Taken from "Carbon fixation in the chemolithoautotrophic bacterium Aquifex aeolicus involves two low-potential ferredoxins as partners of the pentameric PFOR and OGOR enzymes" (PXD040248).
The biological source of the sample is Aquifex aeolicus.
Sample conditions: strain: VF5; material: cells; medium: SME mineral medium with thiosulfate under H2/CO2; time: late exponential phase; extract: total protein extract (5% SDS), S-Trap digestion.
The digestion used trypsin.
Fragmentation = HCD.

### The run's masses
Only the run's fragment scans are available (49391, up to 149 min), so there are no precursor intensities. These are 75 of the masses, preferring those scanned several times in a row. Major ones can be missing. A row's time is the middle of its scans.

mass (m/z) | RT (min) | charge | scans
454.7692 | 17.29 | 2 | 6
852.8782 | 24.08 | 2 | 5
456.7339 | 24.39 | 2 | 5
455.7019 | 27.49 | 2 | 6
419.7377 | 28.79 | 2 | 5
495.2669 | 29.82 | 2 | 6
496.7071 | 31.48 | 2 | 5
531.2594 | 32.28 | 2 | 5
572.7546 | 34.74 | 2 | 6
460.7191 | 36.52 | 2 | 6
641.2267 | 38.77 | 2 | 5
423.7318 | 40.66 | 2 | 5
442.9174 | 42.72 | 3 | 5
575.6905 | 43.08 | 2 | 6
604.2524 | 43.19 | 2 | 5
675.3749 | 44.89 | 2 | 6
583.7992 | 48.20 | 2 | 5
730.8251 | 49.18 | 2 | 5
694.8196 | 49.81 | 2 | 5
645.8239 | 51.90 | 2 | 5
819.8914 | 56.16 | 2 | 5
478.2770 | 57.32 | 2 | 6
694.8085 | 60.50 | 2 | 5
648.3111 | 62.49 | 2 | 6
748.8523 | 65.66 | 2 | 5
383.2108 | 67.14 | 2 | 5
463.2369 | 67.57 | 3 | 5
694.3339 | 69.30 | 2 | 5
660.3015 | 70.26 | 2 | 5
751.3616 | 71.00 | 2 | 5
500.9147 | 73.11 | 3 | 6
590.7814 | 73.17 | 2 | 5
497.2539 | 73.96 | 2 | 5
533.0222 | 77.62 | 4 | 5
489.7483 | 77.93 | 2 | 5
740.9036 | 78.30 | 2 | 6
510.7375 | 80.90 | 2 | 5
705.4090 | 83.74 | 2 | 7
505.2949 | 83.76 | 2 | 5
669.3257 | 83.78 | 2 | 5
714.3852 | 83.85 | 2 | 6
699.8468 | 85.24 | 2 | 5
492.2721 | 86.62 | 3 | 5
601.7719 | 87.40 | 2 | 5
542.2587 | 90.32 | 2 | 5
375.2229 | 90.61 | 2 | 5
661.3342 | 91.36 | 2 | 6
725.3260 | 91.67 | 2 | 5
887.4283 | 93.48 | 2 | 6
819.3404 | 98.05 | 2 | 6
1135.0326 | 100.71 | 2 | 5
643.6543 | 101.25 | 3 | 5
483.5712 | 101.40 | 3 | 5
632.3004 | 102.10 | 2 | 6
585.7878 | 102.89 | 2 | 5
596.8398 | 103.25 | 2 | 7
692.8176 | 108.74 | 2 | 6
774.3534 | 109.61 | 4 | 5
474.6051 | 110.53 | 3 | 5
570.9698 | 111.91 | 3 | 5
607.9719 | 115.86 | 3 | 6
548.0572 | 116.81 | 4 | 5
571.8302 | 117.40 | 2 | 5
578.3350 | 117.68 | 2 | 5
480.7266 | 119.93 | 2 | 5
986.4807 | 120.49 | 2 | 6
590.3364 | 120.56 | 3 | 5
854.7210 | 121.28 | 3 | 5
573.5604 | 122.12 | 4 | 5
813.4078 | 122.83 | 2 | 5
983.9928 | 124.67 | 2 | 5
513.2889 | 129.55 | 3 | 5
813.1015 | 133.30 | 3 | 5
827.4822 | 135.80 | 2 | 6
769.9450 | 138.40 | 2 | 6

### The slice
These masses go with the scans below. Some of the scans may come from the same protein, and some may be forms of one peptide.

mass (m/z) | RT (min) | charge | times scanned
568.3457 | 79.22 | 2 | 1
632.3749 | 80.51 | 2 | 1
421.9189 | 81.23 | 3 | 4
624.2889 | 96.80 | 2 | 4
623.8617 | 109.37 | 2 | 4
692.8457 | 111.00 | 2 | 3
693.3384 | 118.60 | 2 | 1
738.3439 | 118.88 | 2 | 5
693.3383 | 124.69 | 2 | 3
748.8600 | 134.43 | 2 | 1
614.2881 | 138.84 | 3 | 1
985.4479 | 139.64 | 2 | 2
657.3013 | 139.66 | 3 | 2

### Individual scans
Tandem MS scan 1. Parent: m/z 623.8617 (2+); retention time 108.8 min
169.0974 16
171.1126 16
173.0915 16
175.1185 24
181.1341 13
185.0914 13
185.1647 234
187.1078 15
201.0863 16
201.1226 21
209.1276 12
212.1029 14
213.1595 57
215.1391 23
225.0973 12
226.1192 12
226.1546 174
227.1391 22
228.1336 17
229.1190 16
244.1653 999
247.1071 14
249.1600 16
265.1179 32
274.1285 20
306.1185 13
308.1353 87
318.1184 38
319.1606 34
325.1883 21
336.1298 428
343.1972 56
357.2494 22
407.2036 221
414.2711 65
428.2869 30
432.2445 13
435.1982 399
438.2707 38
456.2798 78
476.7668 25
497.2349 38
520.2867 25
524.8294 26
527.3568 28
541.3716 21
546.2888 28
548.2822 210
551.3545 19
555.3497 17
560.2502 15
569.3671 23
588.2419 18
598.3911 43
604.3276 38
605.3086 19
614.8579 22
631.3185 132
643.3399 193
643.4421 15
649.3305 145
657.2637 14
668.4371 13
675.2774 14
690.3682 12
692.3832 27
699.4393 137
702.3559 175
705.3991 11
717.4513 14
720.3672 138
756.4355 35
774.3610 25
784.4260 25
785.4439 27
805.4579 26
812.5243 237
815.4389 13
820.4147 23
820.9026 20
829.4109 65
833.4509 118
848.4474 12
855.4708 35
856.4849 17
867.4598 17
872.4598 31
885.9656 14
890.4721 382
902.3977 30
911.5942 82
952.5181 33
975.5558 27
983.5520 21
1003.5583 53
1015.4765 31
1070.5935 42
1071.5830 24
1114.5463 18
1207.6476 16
Assignments: 244.1653 = y2 +PK, 357.2494 = y3 +I, 414.2711 = y4 +G, 527.3568 = y5 +I, 598.3911 = y6 +A, 699.4393 = y7 +T, 812.5243 = y8 +L, 911.5942 = y9 +V, 524.8294 = y10^2 +H, 336.1298 = b3 +(pyro)-QSH, 435.1982 = b4 +V, 548.2822 = b5 +L, 649.3305 = b6 +T, 720.3672 = b7 +A, 833.4509 = b8 +I, 890.4721 = b9 +G, 1003.5583 = b10 +I, 226.1546 = y2-H2O, 227.1391 = y2-NH3, 318.1184 = b3-H2O, 631.3185 = b6-H2O, 702.3559 = b7-H2O, 815.4389 = b8-H2O, 872.4598 = b9-H2O, 308.1353 = a3, 407.2036 = a4, 520.2867 = a5, 805.4579 = a8, 975.5558 = a10, 614.8579 = p-H2O^2, 171.1126 = int IG, 173.0915 = int TA, 185.1647 = int VL-CO, 213.1595 = int VL, 215.1391 = int LT, 225.0973 = int SH, 343.1972 = int TAIG
Call: (pyro)-QSHVLTAIGIPK
Confidence in the match: very high
Also possible: none close
Protein: cysteine desulfurase (nifS2, O66947)

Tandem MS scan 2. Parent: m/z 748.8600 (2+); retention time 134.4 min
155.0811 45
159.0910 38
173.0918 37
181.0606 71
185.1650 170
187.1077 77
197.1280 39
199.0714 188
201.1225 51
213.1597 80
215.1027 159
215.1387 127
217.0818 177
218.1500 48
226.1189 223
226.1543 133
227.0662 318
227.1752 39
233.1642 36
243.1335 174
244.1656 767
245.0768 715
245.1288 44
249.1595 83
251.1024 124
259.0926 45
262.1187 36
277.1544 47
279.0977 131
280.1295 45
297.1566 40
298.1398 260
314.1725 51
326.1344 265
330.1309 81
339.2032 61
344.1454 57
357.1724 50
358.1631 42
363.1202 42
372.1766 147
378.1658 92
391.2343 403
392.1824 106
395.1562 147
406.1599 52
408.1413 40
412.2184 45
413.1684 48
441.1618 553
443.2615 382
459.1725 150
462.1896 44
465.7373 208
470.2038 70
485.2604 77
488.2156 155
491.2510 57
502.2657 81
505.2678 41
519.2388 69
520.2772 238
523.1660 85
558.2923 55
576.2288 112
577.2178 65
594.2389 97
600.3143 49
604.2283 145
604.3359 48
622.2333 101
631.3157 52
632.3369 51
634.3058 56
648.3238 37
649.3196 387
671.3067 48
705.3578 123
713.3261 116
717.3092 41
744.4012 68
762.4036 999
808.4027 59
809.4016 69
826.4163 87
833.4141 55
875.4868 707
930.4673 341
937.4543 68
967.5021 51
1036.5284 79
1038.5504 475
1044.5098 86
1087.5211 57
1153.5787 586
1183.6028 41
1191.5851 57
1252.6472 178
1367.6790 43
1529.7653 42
Assignments: 244.1656 = y2 +PK, 391.2343 = y3 +F, 520.2772 = y4 +E, 649.3196 = y5 +E, 762.4036 = y6 +L, 875.4868 = y7 +I, 1038.5504 = y8 +Y, 1153.5787 = y9 +D, 1252.6472 = y10 +V, 1367.6790 = y11 +D, 245.0768 = b2 +ED, 344.1454 = b3 +V, 459.1725 = b4 +D, 622.2333 = b5 +Y, 226.1543 = y2-H2O, 502.2657 = y4-H2O, 227.0662 = b2-H2O, 326.1344 = b3-H2O, 441.1618 = b4-H2O, 604.2283 = b5-H2O, 717.3092 = b6-H2O, 217.0818 = a2, 594.2389 = a5, 187.1077 = int DV-CO, 215.1027 = int DV, 215.1387 = int LE-CO, 227.1752 = int IL, 243.1335 = int LE, 245.1288 = int FP, 249.1595 = int YI-CO, 251.1024 = int DY-CO, 259.0926 = int EE, 277.1544 = int YI, 279.0977 = int DY, 330.1309 = int DVD, 372.1766 = int LEE, 378.1658 = int VDY, 392.1824 = int DYI, 406.1599 = int EEF, 485.2604 = int ILEE, 491.2510 = int VDYI, 505.2678 = int DYIL
Call: EDVDYILEEFPK
Confidence in the match: very high
Also possible: none close
Protein: cysteine desulfurase (nifS2, O66947)

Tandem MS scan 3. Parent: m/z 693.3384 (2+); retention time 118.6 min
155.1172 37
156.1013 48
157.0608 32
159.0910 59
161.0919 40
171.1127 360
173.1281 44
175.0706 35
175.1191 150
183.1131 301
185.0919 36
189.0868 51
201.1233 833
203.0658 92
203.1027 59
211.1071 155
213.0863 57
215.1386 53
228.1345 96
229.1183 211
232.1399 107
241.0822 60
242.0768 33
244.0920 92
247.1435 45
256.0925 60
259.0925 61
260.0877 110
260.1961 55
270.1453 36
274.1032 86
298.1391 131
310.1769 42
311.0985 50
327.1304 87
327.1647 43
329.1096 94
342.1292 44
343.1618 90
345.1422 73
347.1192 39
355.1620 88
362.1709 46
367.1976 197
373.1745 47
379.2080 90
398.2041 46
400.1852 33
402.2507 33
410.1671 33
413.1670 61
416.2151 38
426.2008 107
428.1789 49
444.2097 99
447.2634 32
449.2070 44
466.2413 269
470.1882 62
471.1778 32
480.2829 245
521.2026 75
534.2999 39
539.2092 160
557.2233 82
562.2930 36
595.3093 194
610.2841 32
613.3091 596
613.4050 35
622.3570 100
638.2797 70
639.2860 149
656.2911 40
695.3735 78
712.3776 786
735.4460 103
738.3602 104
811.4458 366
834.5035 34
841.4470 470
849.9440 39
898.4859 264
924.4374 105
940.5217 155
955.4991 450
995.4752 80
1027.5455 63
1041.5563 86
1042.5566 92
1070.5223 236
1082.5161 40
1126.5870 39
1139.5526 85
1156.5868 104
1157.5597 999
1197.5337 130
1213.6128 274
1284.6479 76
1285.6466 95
Assignments: 175.1191 = y1 +R, 232.1399 = y2 +G, 379.2080 = y3 +F, 466.2413 = y4 +S, 613.3091 = y5 +F, 712.3776 = y6 +V, 811.4458 = y7 +V, 898.4859 = y8 +S, 955.4991 = y9 +G, 1070.5223 = y10 +N(deam), 1157.5597 = y11 +S, 229.1183 = b2 +EV, 1139.5526 = y11-H2O, 211.1071 = b2-H2O, 298.1391 = b3-H2O, 413.1670 = b4-H2O, 470.1882 = b5-H2O, 557.2233 = b6-H2O, 656.2911 = b7-H2O, 201.1233 = a2, 175.0706 = int SN(deam)-CO, 203.0658 = int SN(deam), 242.0768 = int SN(deam)G-H2O, 247.1435 = int VF, 260.0877 = int SN(deam)G, 347.1192 = int SN(deam)GS
Call: EVSN(deam)GSVVFSFGR
Confidence in the match: very high
Also possible: none close
Protein: cysteine desulfurase (nifS2, O66947)

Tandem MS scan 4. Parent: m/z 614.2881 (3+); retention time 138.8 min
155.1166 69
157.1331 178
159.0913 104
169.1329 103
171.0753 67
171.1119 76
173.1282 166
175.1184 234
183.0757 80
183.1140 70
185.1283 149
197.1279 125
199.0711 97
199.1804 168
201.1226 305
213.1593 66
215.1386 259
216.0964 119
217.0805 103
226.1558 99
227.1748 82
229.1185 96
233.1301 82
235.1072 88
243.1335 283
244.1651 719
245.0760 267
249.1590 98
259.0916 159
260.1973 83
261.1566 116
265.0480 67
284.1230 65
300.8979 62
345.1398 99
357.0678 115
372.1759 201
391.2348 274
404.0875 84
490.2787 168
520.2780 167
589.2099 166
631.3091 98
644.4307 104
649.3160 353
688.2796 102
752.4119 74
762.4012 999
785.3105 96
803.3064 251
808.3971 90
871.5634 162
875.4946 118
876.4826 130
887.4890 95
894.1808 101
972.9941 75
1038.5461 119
Relative to scan 2, this peptide measures about 344.14 Da heavier. The peaks in common include scan 2's y2, y3, y4, y5, y6, y7 and y8. Moved by the same mass: that scan's b2 to 589.2099 (b5 here), b3 to 688.2796 (b6 here), b4 to 803.3064 (b7 here).
Assignments: 244.1651 = y2 +PK, 391.2348 = y3 +F, 520.2780 = y4 +E, 649.3160 = y5 +E, 762.4012 = y6 +L, 875.4946 = y7 +I, 1038.5461 = y8 +Y, 216.0964 = b2 +NT, 345.1398 = b3 +E, 589.2099 = b5 +ED, 688.2796 = b6 +V, 803.3064 = b7 +D, 226.1558 = y2-H2O, 631.3091 = y5-H2O, 199.0711 = b2-NH3, 199.1804 = int IL-CO, 215.1386 = int LE-CO, 217.0805 = int ED-CO, 227.1748 = int IL, 243.1335 = int LE, 245.0760 = int ED, 259.0916 = int EE, 372.1759 = int LEE
Call: NTEEDVDYILEEFPK
Confidence in the match: very high
Also possible: none close
Protein: cysteine desulfurase (nifS2, O66947)

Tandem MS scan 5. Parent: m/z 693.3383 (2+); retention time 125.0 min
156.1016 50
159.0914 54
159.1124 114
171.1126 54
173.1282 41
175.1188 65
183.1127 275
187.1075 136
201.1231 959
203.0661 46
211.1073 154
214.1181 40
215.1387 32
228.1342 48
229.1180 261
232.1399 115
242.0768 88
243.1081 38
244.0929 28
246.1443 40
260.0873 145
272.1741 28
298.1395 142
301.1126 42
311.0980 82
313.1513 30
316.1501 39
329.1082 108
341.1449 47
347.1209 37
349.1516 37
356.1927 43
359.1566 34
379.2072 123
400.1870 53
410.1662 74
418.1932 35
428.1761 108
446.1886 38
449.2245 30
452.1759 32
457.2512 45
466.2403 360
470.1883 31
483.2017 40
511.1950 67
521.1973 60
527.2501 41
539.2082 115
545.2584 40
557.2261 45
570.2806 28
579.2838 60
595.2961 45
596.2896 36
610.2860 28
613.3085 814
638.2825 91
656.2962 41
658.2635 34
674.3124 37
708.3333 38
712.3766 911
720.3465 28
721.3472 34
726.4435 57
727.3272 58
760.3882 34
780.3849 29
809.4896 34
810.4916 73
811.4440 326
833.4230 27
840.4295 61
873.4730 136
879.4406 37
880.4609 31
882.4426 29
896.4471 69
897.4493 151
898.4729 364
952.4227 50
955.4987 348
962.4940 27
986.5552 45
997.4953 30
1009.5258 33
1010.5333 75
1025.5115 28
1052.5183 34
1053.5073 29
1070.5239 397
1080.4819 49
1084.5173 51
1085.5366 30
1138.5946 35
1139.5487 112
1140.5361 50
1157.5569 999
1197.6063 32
The same precursor as scan 3, but 6 min later. Recurring here: scan 3's y4, y5, y6, y7, y8, y9, y10 and y11.
Assignments: 175.1188 = y1 +R, 232.1399 = y2 +G, 379.2072 = y3 +F, 466.2403 = y4 +S, 613.3085 = y5 +F, 712.3766 = y6 +V, 811.4440 = y7 +V, 898.4729 = y8 +S, 955.4987 = y9 +G, 1070.5239 = y10 +N(deam), 1157.5569 = y11 +S, 579.2838 = y11^2, 229.1180 = b2 +EV, 316.1501 = b3 +S, 595.2961 = y5-H2O, 880.4609 = y8-H2O, 1052.5183 = y10-H2O, 1053.5073 = y10-NH3, 527.2501 = y10-NH3^2, 1139.5487 = y11-H2O, 1140.5361 = y11-NH3, 570.2806 = y11-H2O^2, 211.1073 = b2-H2O, 298.1395 = b3-H2O, 470.1883 = b5-H2O, 201.1231 = a2, 159.1124 = int VS-CO, 187.1075 = int VS, 203.0661 = int SN(deam), 242.0768 = int SN(deam)G-H2O, 260.0873 = int SN(deam)G, 347.1209 = int SN(deam)GS, 359.1566 = int VSN(deam)G
Call: EVSN(deam)GSVVFSFGR
Confidence in the match: very high
Also possible: none close
Protein: cysteine desulfurase (nifS2, O66947)

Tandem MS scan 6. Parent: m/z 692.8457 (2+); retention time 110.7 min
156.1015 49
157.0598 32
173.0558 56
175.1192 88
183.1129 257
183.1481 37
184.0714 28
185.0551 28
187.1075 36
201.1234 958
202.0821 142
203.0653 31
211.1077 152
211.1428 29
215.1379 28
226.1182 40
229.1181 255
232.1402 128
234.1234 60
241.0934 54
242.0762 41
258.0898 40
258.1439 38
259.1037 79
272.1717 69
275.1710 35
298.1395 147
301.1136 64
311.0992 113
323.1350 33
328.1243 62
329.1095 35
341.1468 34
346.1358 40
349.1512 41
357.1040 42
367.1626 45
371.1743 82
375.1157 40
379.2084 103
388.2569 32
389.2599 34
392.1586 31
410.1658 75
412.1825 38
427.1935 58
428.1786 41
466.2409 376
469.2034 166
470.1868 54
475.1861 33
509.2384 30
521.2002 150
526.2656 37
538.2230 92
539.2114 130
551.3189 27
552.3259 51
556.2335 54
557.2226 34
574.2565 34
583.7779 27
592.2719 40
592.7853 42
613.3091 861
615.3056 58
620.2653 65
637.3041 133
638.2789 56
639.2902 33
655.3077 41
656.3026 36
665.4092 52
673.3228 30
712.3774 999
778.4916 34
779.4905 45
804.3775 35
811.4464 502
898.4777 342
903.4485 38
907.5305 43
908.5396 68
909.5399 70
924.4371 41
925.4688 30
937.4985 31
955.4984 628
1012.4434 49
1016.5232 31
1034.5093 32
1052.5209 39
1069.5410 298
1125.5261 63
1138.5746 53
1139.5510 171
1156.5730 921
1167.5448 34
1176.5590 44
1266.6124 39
Compared with scan 5, this peptide measures about 0.99 Da lighter. Shared peaks include scan 5's y2, y3, y4, y5, y6, y7, y8 and y9. Moved by the same mass: scan 5's y10 to 1069.5410, y11 to 1156.5730.
Assignments: 175.1192 = y1 +R, 232.1402 = y2 +G, 379.2084 = y3 +F, 466.2409 = y4 +S, 613.3091 = y5 +F, 712.3774 = y6 +V, 811.4464 = y7 +V, 898.4777 = y8 +S, 955.4984 = y9 +G, 1069.5410 = y10 +N, 1156.5730 = y11 +S, 229.1181 = b2 +EV, 1052.5209 = y10-NH3, 526.2656 = y10-H2O^2, 1139.5510 = y11-NH3, 211.1077 = b2-H2O, 298.1395 = b3-H2O, 412.1825 = b4-H2O, 469.2034 = b5-H2O, 470.1868 = b5-NH3, 556.2335 = b6-H2O, 557.2226 = b6-NH3, 655.3077 = b7-H2O, 201.1234 = a2, 184.0714 = int SN-H2O, 187.1075 = int VS, 202.0821 = int SN, 241.0934 = int SNG-H2O, 259.1037 = int SNG, 346.1358 = int SNGS
Call: EVSNGSVVFSFGR
Confidence in the match: very high
Also possible: none close
Protein: cysteine desulfurase (nifS2, O66947)

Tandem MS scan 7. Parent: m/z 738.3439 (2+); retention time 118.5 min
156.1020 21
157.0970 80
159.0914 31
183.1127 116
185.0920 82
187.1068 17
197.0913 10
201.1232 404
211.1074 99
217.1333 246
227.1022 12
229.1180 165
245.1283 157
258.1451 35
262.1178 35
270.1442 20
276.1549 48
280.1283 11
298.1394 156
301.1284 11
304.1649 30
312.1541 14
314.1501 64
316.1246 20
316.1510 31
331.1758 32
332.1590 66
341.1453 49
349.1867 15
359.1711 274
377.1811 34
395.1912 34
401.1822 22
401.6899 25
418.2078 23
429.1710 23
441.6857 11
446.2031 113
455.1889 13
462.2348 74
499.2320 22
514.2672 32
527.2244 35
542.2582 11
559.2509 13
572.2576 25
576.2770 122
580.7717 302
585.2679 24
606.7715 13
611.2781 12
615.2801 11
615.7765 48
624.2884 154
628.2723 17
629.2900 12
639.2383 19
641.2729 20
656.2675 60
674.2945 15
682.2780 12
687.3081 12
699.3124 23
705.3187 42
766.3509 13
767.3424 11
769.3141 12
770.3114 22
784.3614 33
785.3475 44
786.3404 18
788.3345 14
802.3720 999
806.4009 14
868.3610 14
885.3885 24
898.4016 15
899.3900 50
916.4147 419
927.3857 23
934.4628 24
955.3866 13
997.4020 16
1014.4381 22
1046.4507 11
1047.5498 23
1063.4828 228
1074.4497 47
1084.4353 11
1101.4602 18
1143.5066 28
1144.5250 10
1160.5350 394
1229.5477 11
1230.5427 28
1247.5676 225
Assignments: 276.1549 = y2 +EK, 462.2348 = y3 +W, 576.2770 = y4 +N, 705.3187 = y5 +E, 802.3720 = y6 +P, 401.6899 = y6^2, 916.4147 = y7 +N, 1063.4828 = y8 +F, 1160.5350 = y9 +P, 580.7717 = y9^2, 1247.5676 = y10 +S, 624.2884 = y10^2, 229.1180 = b2 +EV, 316.1510 = b3 +S, 258.1451 = y2-H2O, 559.2509 = y4-NH3, 687.3081 = y5-H2O, 784.3614 = y6-H2O, 785.3475 = y6-NH3, 898.4016 = y7-H2O, 899.3900 = y7-NH3, 1046.4507 = y8-NH3, 1143.5066 = y9-NH3, 572.2576 = y9-NH3^2, 1229.5477 = y10-H2O, 1230.5427 = y10-NH3, 615.2801 = y10-H2O^2, 615.7765 = y10-NH3^2, 211.1074 = b2-H2O, 298.1394 = b3-H2O, 395.1912 = b4-H2O, 542.2582 = b5-H2O, 201.1232 = a2, 157.0970 = int SP-CO, 185.0920 = int SP, 187.1068 = int VS, 217.1333 = int PF-CO, 227.1022 = int PE, 245.1283 = int PF, 262.1178 = int FN, 301.1284 = int NW, 314.1501 = int SPF-H2O, 332.1590 = int SPF, 341.1453 = int NPE, 359.1711 = int PFN, 446.2031 = int SPFN, 455.1889 = int NPEN, 527.2244 = int PENW, 585.2679 = int PFNPE, 656.2675 = int PENWE, 699.3124 = int PFNPEN, 159.0914 = imm(W)
Call: EVSPFNPENWEK
Confidence in the match: very high
Also possible: none close
Protein: cysteine desulfurase (nifS2, O66947)

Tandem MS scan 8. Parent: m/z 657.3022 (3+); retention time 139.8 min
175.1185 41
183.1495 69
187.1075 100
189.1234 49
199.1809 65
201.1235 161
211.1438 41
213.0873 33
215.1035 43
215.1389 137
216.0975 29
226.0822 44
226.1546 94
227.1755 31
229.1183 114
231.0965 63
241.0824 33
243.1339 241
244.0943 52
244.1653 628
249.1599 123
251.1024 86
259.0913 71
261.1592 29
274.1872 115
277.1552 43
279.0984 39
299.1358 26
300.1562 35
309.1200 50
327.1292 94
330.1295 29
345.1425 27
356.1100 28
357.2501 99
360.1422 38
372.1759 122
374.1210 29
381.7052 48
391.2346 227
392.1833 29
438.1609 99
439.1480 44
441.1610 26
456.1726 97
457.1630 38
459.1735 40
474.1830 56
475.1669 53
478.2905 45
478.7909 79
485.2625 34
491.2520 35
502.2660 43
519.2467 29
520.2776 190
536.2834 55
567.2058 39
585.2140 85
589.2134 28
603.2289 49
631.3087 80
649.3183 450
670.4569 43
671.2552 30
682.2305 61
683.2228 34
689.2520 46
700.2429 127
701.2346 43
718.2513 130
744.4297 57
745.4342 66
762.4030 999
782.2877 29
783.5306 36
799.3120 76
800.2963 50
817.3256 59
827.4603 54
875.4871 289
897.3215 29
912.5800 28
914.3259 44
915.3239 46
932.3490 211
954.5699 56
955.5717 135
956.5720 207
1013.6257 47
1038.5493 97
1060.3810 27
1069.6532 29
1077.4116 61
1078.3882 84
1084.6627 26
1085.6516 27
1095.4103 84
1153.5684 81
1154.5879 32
Compared with scan 4, the neutral mass is about 129.04 Da heavier. Recurring here: scan 4's y2, y3, y4, y5, y6, y7 and y8. Moved by the same mass: scan 4's b2 to 345.1425 (b3 here), b3 to 474.1830 (b4 here), b5 to 718.2513 (b6 here), b6 to 817.3256 (b7 here), b7 to 932.3490 (b8 here).
Assignments: 244.1653 = y2 +PK, 391.2346 = y3 +F, 520.2776 = y4 +E, 649.3183 = y5 +E, 762.4030 = y6 +L, 381.7052 = y6^2, 875.4871 = y7 +I, 1038.5493 = y8 +Y, 1153.5684 = y9 +D, 244.0943 = b2 +EN, 345.1425 = b3 +T, 474.1830 = b4 +E, 603.2289 = b5 +E, 718.2513 = b6 +D, 817.3256 = b7 +V, 932.3490 = b8 +D, 1095.4103 = b9 +Y, 226.1546 = y2-H2O, 502.2660 = y4-H2O, 631.3087 = y5-H2O, 226.0822 = b2-H2O, 327.1292 = b3-H2O, 456.1726 = b4-H2O, 585.2140 = b5-H2O, 700.2429 = b6-H2O, 799.3120 = b7-H2O, 800.2963 = b7-NH3, 915.3239 = b8-NH3, 1078.3882 = b9-NH3, 216.0975 = a2, 187.1075 = int DV-CO, 199.1809 = int IL-CO, 213.0873 = int TE-H2O, 215.1035 = int DV, 215.1389 = int LE-CO, 227.1755 = int IL, 231.0965 = int TE, 241.0824 = int EE-H2O, 243.1339 = int LE, 249.1599 = int YI-CO, 251.1024 = int DY-CO, 259.0913 = int EE, 277.1552 = int YI, 279.0984 = int DY, 330.1295 = int DVD, 356.1100 = int EED-H2O, 360.1422 = int TEE, 372.1759 = int LEE, 374.1210 = int EED, 392.1833 = int DYI, 459.1735 = int EDVD, 475.1669 = int TEED, 485.2625 = int ILEE, 491.2520 = int VDYI, 519.2467 = int LEEF
Call: ENTEEDVDYILEEFPK
Confidence in the match: very high
Also possible: none close
Protein: cysteine desulfurase (nifS2, O66947)

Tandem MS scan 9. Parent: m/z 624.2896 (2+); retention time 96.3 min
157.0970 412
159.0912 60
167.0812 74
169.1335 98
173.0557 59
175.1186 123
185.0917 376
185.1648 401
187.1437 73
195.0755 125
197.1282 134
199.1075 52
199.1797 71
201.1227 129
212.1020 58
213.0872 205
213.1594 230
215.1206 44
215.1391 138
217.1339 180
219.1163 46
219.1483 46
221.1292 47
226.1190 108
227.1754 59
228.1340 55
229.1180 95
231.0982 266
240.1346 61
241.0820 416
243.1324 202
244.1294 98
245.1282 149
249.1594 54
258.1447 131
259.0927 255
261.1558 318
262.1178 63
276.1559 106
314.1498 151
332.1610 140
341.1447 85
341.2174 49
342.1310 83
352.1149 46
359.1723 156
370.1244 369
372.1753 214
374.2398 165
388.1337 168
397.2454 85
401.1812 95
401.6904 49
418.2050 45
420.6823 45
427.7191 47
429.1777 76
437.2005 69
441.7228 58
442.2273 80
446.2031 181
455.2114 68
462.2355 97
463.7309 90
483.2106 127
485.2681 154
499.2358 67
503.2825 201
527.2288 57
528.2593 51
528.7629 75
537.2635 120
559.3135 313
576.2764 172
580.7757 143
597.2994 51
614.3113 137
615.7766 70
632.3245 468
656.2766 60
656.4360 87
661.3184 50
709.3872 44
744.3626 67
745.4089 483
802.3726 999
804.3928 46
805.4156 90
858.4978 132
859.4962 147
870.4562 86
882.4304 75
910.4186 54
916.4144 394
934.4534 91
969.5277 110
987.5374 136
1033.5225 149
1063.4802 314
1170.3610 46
Compared with scan 7, this peptide measures about 228.11 Da lighter. Recurring here: that scan's y2, y3, y4, y6, y6^2, y7, y8 and y9^2.
Assignments: 276.1559 = y2 +EK, 462.2355 = y3 +W, 576.2764 = y4 +N, 802.3726 = y6 +PE, 401.6904 = y6^2, 916.4144 = y7 +N, 1063.4802 = y8 +F, 580.7757 = y9^2 +P, 185.0917 = b2 +SP, 332.1610 = b3 +F, 446.2031 = b4 +N, 258.1447 = y2-H2O, 167.0812 = b2-H2O, 314.1498 = b3-H2O, 429.1777 = b4-NH3, 157.0970 = a2, 418.2050 = a4, 615.7766 = p-NH3^2, 341.1447 = int NPE, 359.1723 = int PFN, 159.0912 = imm(W)
Call: SPFNPENWEK
Confidence in the match: very high
Also possible: none close
Protein: cysteine desulfurase (nifS2, O66947)

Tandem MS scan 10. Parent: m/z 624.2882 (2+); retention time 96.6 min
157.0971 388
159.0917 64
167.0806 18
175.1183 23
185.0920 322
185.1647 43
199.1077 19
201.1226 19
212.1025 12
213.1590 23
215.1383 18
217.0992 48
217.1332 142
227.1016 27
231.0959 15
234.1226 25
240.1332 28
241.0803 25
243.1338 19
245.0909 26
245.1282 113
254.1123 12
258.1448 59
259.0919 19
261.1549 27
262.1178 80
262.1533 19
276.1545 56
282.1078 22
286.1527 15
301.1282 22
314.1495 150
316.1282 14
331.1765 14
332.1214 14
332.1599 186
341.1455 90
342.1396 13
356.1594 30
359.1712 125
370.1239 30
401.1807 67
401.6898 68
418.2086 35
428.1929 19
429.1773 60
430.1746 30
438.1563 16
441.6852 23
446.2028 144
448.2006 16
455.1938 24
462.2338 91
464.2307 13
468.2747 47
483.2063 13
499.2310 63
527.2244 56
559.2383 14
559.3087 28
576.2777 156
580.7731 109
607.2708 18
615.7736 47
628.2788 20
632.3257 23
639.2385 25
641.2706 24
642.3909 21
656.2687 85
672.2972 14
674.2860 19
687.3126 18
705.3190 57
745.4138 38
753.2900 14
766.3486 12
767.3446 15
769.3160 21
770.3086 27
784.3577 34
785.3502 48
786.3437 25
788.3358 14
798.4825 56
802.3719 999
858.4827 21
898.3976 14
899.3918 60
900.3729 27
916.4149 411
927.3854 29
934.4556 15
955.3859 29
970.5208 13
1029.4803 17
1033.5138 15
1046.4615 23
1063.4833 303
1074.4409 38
The same precursor as scan 9 and at about the same time. The peaks in common include scan 9's y2, y3, y4, y6, y6^2, y7, y8 and y9^2.
Assignments: 276.1545 = y2 +EK, 462.2338 = y3 +W, 576.2777 = y4 +N, 705.3190 = y5 +E, 802.3719 = y6 +P, 401.6898 = y6^2, 916.4149 = y7 +N, 1063.4833 = y8 +F, 580.7731 = y9^2 +P, 185.0920 = b2 +SP, 332.1599 = b3 +F, 446.2028 = b4 +N, 672.2972 = b6 +PE, 786.3437 = b7 +N, 258.1448 = y2-H2O, 687.3126 = y5-H2O, 784.3577 = y6-H2O, 785.3502 = y6-NH3, 898.3976 = y7-H2O, 899.3918 = y7-NH3, 1046.4615 = y8-NH3, 167.0806 = b2-H2O, 314.1495 = b3-H2O, 428.1929 = b4-H2O, 429.1773 = b4-NH3, 769.3160 = b7-NH3, 955.3859 = b8-NH3, 157.0971 = a2, 418.2086 = a4, 615.7736 = p-NH3^2, 199.1077 = int PE-CO, 212.1025 = int NP, 217.1332 = int PF-CO, 227.1016 = int PE, 234.1226 = int FN-CO, 245.1282 = int PF, 262.1178 = int FN, 301.1282 = int NW, 316.1282 = int WE, 341.1455 = int NPE, 359.1712 = int PFN, 430.1746 = int ENW, 527.2244 = int PENW, 656.2687 = int PENWE, 159.0917 = imm(W)
Call: SPFNPENWEK
Confidence in the match: very high
Also possible: none close
Protein: cysteine desulfurase (nifS2, O66947)

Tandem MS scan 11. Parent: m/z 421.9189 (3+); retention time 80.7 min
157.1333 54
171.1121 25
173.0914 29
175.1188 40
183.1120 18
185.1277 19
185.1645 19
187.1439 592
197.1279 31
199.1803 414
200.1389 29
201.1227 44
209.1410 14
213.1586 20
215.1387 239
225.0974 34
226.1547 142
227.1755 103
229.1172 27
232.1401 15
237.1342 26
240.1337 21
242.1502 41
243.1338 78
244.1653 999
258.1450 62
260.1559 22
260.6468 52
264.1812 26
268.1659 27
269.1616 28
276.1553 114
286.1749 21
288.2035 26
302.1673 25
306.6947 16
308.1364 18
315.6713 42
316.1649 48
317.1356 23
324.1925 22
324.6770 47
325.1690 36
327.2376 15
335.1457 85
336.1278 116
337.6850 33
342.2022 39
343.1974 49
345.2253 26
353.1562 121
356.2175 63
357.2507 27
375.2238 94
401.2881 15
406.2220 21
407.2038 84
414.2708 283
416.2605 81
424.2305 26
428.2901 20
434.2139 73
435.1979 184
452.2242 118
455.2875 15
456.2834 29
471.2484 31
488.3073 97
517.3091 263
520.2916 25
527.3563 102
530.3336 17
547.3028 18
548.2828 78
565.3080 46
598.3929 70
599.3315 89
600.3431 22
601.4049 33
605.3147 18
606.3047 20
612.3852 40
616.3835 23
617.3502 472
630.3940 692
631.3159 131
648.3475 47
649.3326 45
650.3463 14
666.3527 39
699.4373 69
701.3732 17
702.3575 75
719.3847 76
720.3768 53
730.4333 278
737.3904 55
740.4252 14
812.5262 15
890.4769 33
Relative to scan 1, this peptide measures about 17.03 Da heavier. The peaks in common include scan 1's y2, y3, y4, y5, y6, y7 and y8. Moved by the same mass: that scan's b3 to 353.1562, b4 to 452.2242, b5 to 565.3080, b6 to 666.3527, b7 to 737.3904.
Assignments: 244.1653 = y2 +PK, 357.2507 = y3 +I, 414.2708 = y4 +G, 527.3563 = y5 +I, 264.1812 = y5^2, 598.3929 = y6 +A, 699.4373 = y7 +T, 812.5262 = y8 +L, 353.1562 = b3 +QSH, 452.2242 = b4 +V, 565.3080 = b5 +L, 666.3527 = b6 +T, 737.3904 = b7 +A, 226.1547 = y2-H2O, 335.1457 = b3-H2O, 336.1278 = b3-NH3, 434.2139 = b4-H2O, 435.1979 = b4-NH3, 547.3028 = b5-H2O, 548.2828 = b5-NH3, 648.3475 = b6-H2O, 649.3326 = b6-NH3, 324.6770 = b6-H2O^2, 325.1690 = b6-NH3^2, 719.3847 = b7-H2O, 720.3768 = b7-NH3, 890.4769 = b9-NH3, 424.2305 = a4, 242.1502 = int AIG, 268.1659 = int GIP, 286.1749 = int LTA, 343.1974 = int TAIG
Call: QSHVLTAIGIPK
Confidence in the match: very high
Also possible: none close
Protein: cysteine desulfurase (nifS2, O66947)

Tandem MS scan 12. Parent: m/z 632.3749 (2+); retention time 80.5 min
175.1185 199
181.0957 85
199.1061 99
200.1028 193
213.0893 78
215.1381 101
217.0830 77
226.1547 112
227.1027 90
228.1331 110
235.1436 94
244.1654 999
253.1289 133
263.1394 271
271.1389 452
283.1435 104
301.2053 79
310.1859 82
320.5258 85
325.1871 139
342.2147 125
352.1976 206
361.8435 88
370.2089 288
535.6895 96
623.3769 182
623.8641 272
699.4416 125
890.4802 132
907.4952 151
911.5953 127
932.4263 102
Relative to scan 1, this peptide measures about 17.03 Da heavier. Recurring here: that scan's y2, y7 and y9. Moved by the same mass: that scan's b9 to 907.4952.
Assignments: 244.1654 = y2 +PK, 699.4416 = y7, 911.5953 = y9 +VL, 907.4952 = b9, 226.1547 = y2-H2O, 890.4802 = b9-NH3, 623.3769 = p-H2O^2, 623.8641 = p-NH3^2
Call: QSHVLTAIGIPK
Confidence in the match: high
Also possible: none close
Protein: cysteine desulfurase (nifS2, O66947)

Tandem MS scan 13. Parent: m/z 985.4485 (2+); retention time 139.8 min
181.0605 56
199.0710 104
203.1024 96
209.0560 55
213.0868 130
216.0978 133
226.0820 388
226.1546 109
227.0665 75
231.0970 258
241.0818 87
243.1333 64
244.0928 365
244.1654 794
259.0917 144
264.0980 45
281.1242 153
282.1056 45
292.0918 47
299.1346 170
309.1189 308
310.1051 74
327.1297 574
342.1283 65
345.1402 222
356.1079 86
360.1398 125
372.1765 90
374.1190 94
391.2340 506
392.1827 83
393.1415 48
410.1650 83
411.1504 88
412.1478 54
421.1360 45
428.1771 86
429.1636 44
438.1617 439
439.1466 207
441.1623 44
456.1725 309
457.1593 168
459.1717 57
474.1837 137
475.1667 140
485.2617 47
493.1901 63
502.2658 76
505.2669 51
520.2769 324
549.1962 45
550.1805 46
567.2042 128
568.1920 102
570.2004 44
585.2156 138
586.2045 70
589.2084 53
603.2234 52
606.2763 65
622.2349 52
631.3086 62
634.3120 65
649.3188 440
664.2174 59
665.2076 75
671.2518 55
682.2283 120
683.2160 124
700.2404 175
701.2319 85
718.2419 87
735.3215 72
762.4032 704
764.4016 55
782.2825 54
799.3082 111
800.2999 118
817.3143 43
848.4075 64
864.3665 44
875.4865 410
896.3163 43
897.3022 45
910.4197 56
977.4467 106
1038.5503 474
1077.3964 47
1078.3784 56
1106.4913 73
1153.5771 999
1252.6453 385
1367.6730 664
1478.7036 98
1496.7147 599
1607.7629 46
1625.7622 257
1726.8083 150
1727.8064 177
Same neutral mass as scan 8, at another charge and at about the same time. Shared peaks include scan 8's y2, y3, y4, y5, y6, y7, y8 and y9.
Assignments: 244.1654 = y2 +PK, 391.2340 = y3 +F, 520.2769 = y4 +E, 649.3188 = y5 +E, 762.4032 = y6 +L, 875.4865 = y7 +I, 1038.5503 = y8 +Y, 1153.5771 = y9 +D, 1252.6453 = y10 +V, 1367.6730 = y11 +D, 1496.7147 = y12 +E, 1625.7622 = y13 +E, 1726.8083 = y14 +T, 244.0928 = b2 +EN, 345.1402 = b3 +T, 474.1837 = b4 +E, 603.2234 = b5 +E, 817.3143 = b7 +DV, 226.1546 = y2-H2O, 502.2658 = y4-H2O, 631.3086 = y5-H2O, 1478.7036 = y12-H2O, 226.0820 = b2-H2O, 227.0665 = b2-NH3, 327.1297 = b3-H2O, 456.1725 = b4-H2O, 457.1593 = b4-NH3, 585.2156 = b5-H2O, 586.2045 = b5-NH3, 700.2404 = b6-H2O, 701.2319 = b6-NH3, 799.3082 = b7-H2O, 800.2999 = b7-NH3, 1077.3964 = b9-H2O, 1078.3784 = b9-NH3, 216.0978 = a2, 203.1024 = int TE-CO, 213.0868 = int TE-H2O, 231.0970 = int TE, 241.0818 = int EE-H2O, 243.1333 = int LE, 259.0917 = int EE, 342.1283 = int TEE-H2O, 356.1079 = int EED-H2O, 360.1398 = int TEE, 372.1765 = int LEE, 374.1190 = int EED, 392.1827 = int DYI, 459.1717 = int EDVD, 475.1667 = int TEED, 485.2617 = int ILEE, 493.1901 = int DVDY, 505.2669 = int DYIL, 1727.8064 = y14 iso1
Call: ENTEEDVDYILEEFPK
Confidence in the match: very high
Also possible: none close
Protein: cysteine desulfurase (nifS2, O66947)

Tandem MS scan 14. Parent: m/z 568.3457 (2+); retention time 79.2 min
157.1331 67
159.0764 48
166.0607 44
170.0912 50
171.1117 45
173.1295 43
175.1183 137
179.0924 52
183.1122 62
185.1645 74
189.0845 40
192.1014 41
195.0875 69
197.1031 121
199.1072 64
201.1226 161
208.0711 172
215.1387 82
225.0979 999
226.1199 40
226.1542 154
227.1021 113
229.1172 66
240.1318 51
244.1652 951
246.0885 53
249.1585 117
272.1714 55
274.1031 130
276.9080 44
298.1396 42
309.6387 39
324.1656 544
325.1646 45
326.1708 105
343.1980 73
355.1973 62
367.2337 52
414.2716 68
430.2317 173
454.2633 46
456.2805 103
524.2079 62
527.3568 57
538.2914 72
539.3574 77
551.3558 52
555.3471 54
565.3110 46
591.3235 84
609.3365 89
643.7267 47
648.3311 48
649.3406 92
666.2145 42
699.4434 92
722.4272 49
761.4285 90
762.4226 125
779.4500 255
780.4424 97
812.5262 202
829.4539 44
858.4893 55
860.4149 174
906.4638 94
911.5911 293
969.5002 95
Relative to scan 11, this peptide measures about 128.06 Da lighter. The peaks in common include scan 11's y2, y4, y5, y7 and y8. Moved by the same mass: that scan's b3 to 225.0979 (b2 here), b4 to 324.1656 (b3 here), b6 to 538.2914 (b5 here), b7 to 609.3365 (b6 here).
Assignments: 244.1652 = y2 +PK, 414.2716 = y4 +GI, 527.3568 = y5 +I, 699.4434 = y7 +TA, 812.5262 = y8 +L, 911.5911 = y9 +V, 225.0979 = b2 +SH, 324.1656 = b3 +V, 538.2914 = b5 +LT, 609.3365 = b6 +A, 722.4272 = b7 +I, 779.4500 = b8 +G, 226.1542 = y2-H2O, 591.3235 = b6-H2O, 761.4285 = b8-H2O, 197.1031 = a2, 171.1117 = int IG, 215.1387 = int LT, 343.1980 = int TAIG
Call: SHVLTAIGIPK
Confidence in the match: very high
Also possible: none close
Protein: cysteine desulfurase (nifS2, O66947)

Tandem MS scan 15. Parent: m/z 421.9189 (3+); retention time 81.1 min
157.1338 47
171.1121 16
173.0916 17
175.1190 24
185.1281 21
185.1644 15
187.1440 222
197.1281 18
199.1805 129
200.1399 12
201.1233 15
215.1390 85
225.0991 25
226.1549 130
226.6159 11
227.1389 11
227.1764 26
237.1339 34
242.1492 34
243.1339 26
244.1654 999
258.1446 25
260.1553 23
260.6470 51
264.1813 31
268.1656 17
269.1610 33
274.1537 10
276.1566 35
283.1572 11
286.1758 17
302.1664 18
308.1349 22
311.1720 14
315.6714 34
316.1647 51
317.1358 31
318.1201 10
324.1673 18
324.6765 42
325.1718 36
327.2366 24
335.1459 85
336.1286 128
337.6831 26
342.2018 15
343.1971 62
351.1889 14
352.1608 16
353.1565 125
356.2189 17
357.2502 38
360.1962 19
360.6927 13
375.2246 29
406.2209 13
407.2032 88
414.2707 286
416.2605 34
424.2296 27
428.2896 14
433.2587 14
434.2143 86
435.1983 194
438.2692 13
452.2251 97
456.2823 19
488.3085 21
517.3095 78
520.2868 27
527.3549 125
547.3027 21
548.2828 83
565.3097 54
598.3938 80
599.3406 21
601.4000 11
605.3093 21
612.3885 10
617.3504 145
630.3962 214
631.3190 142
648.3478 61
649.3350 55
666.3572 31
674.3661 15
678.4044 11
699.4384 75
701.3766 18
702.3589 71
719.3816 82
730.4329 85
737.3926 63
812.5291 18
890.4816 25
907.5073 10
Same precursor as scan 11 and at about the same time. Shared peaks include scan 11's y2, y3, y4, y5, y5^2, y6, y7 and y8.
Assignments: 244.1654 = y2 +PK, 357.2502 = y3 +I, 414.2707 = y4 +G, 527.3549 = y5 +I, 264.1813 = y5^2, 598.3938 = y6 +A, 699.4384 = y7 +T, 812.5291 = y8 +L, 353.1565 = b3 +QSH, 452.2251 = b4 +V, 226.6159 = b4^2, 565.3097 = b5 +L, 283.1572 = b5^2, 666.3572 = b6 +T, 737.3926 = b7 +A, 907.5073 = b9 +IG, 226.1549 = y2-H2O, 227.1389 = y2-NH3, 335.1459 = b3-H2O, 336.1286 = b3-NH3, 434.2143 = b4-H2O, 435.1983 = b4-NH3, 547.3027 = b5-H2O, 548.2828 = b5-NH3, 274.1537 = b5-H2O^2, 648.3478 = b6-H2O, 649.3350 = b6-NH3, 324.6765 = b6-H2O^2, 325.1718 = b6-NH3^2, 719.3816 = b7-H2O, 360.1962 = b7-H2O^2, 424.2296 = a4, 157.1338 = int AI-CO, 171.1121 = int IG, 173.0916 = int TA, 185.1281 = int AI, 187.1440 = int LT-CO, 197.1281 = int LT-H2O, 215.1390 = int LT, 225.0991 = int SH, 237.1339 = int HV, 242.1492 = int AIG, 268.1656 = int GIP, 286.1758 = int LTA, 324.1673 = int SHV, 343.1971 = int TAIG
Call: QSHVLTAIGIPK
Confidence in the match: very high
Also possible: none close
Protein: cysteine desulfurase (nifS2, O66947)

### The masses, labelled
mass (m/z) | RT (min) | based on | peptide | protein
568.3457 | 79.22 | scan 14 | SHVLTAIGIPK | nifS2
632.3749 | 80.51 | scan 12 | QSHVLTAIGIPK | nifS2
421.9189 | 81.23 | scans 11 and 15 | QSHVLTAIGIPK | nifS2
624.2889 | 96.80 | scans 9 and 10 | SPFNPENWEK | nifS2
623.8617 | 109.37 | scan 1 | (pyro)-QSHVLTAIGIPK | nifS2
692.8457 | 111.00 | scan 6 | EVSNGSVVFSFGR | nifS2
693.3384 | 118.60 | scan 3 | EVSN(deam)GSVVFSFGR | nifS2
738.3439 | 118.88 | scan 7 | EVSPFNPENWEK | nifS2
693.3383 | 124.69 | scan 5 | EVSN(deam)GSVVFSFGR | nifS2
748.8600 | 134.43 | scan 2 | EDVDYILEEFPK | nifS2
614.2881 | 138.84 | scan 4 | NTEEDVDYILEEFPK | nifS2
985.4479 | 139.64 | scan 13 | ENTEEDVDYILEEFPK | nifS2
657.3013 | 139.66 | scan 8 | ENTEEDVDYILEEFPK | nifS2

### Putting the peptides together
- Scans 1, 2, 3, 4, 5, 6, 7, 8, 9, 10, 11, 12, 13, 14 and 15: 8 peptides of cysteine desulfurase (nifS2, O66947). These scans cover residues 342-382 and 389-400 of its 406 residues.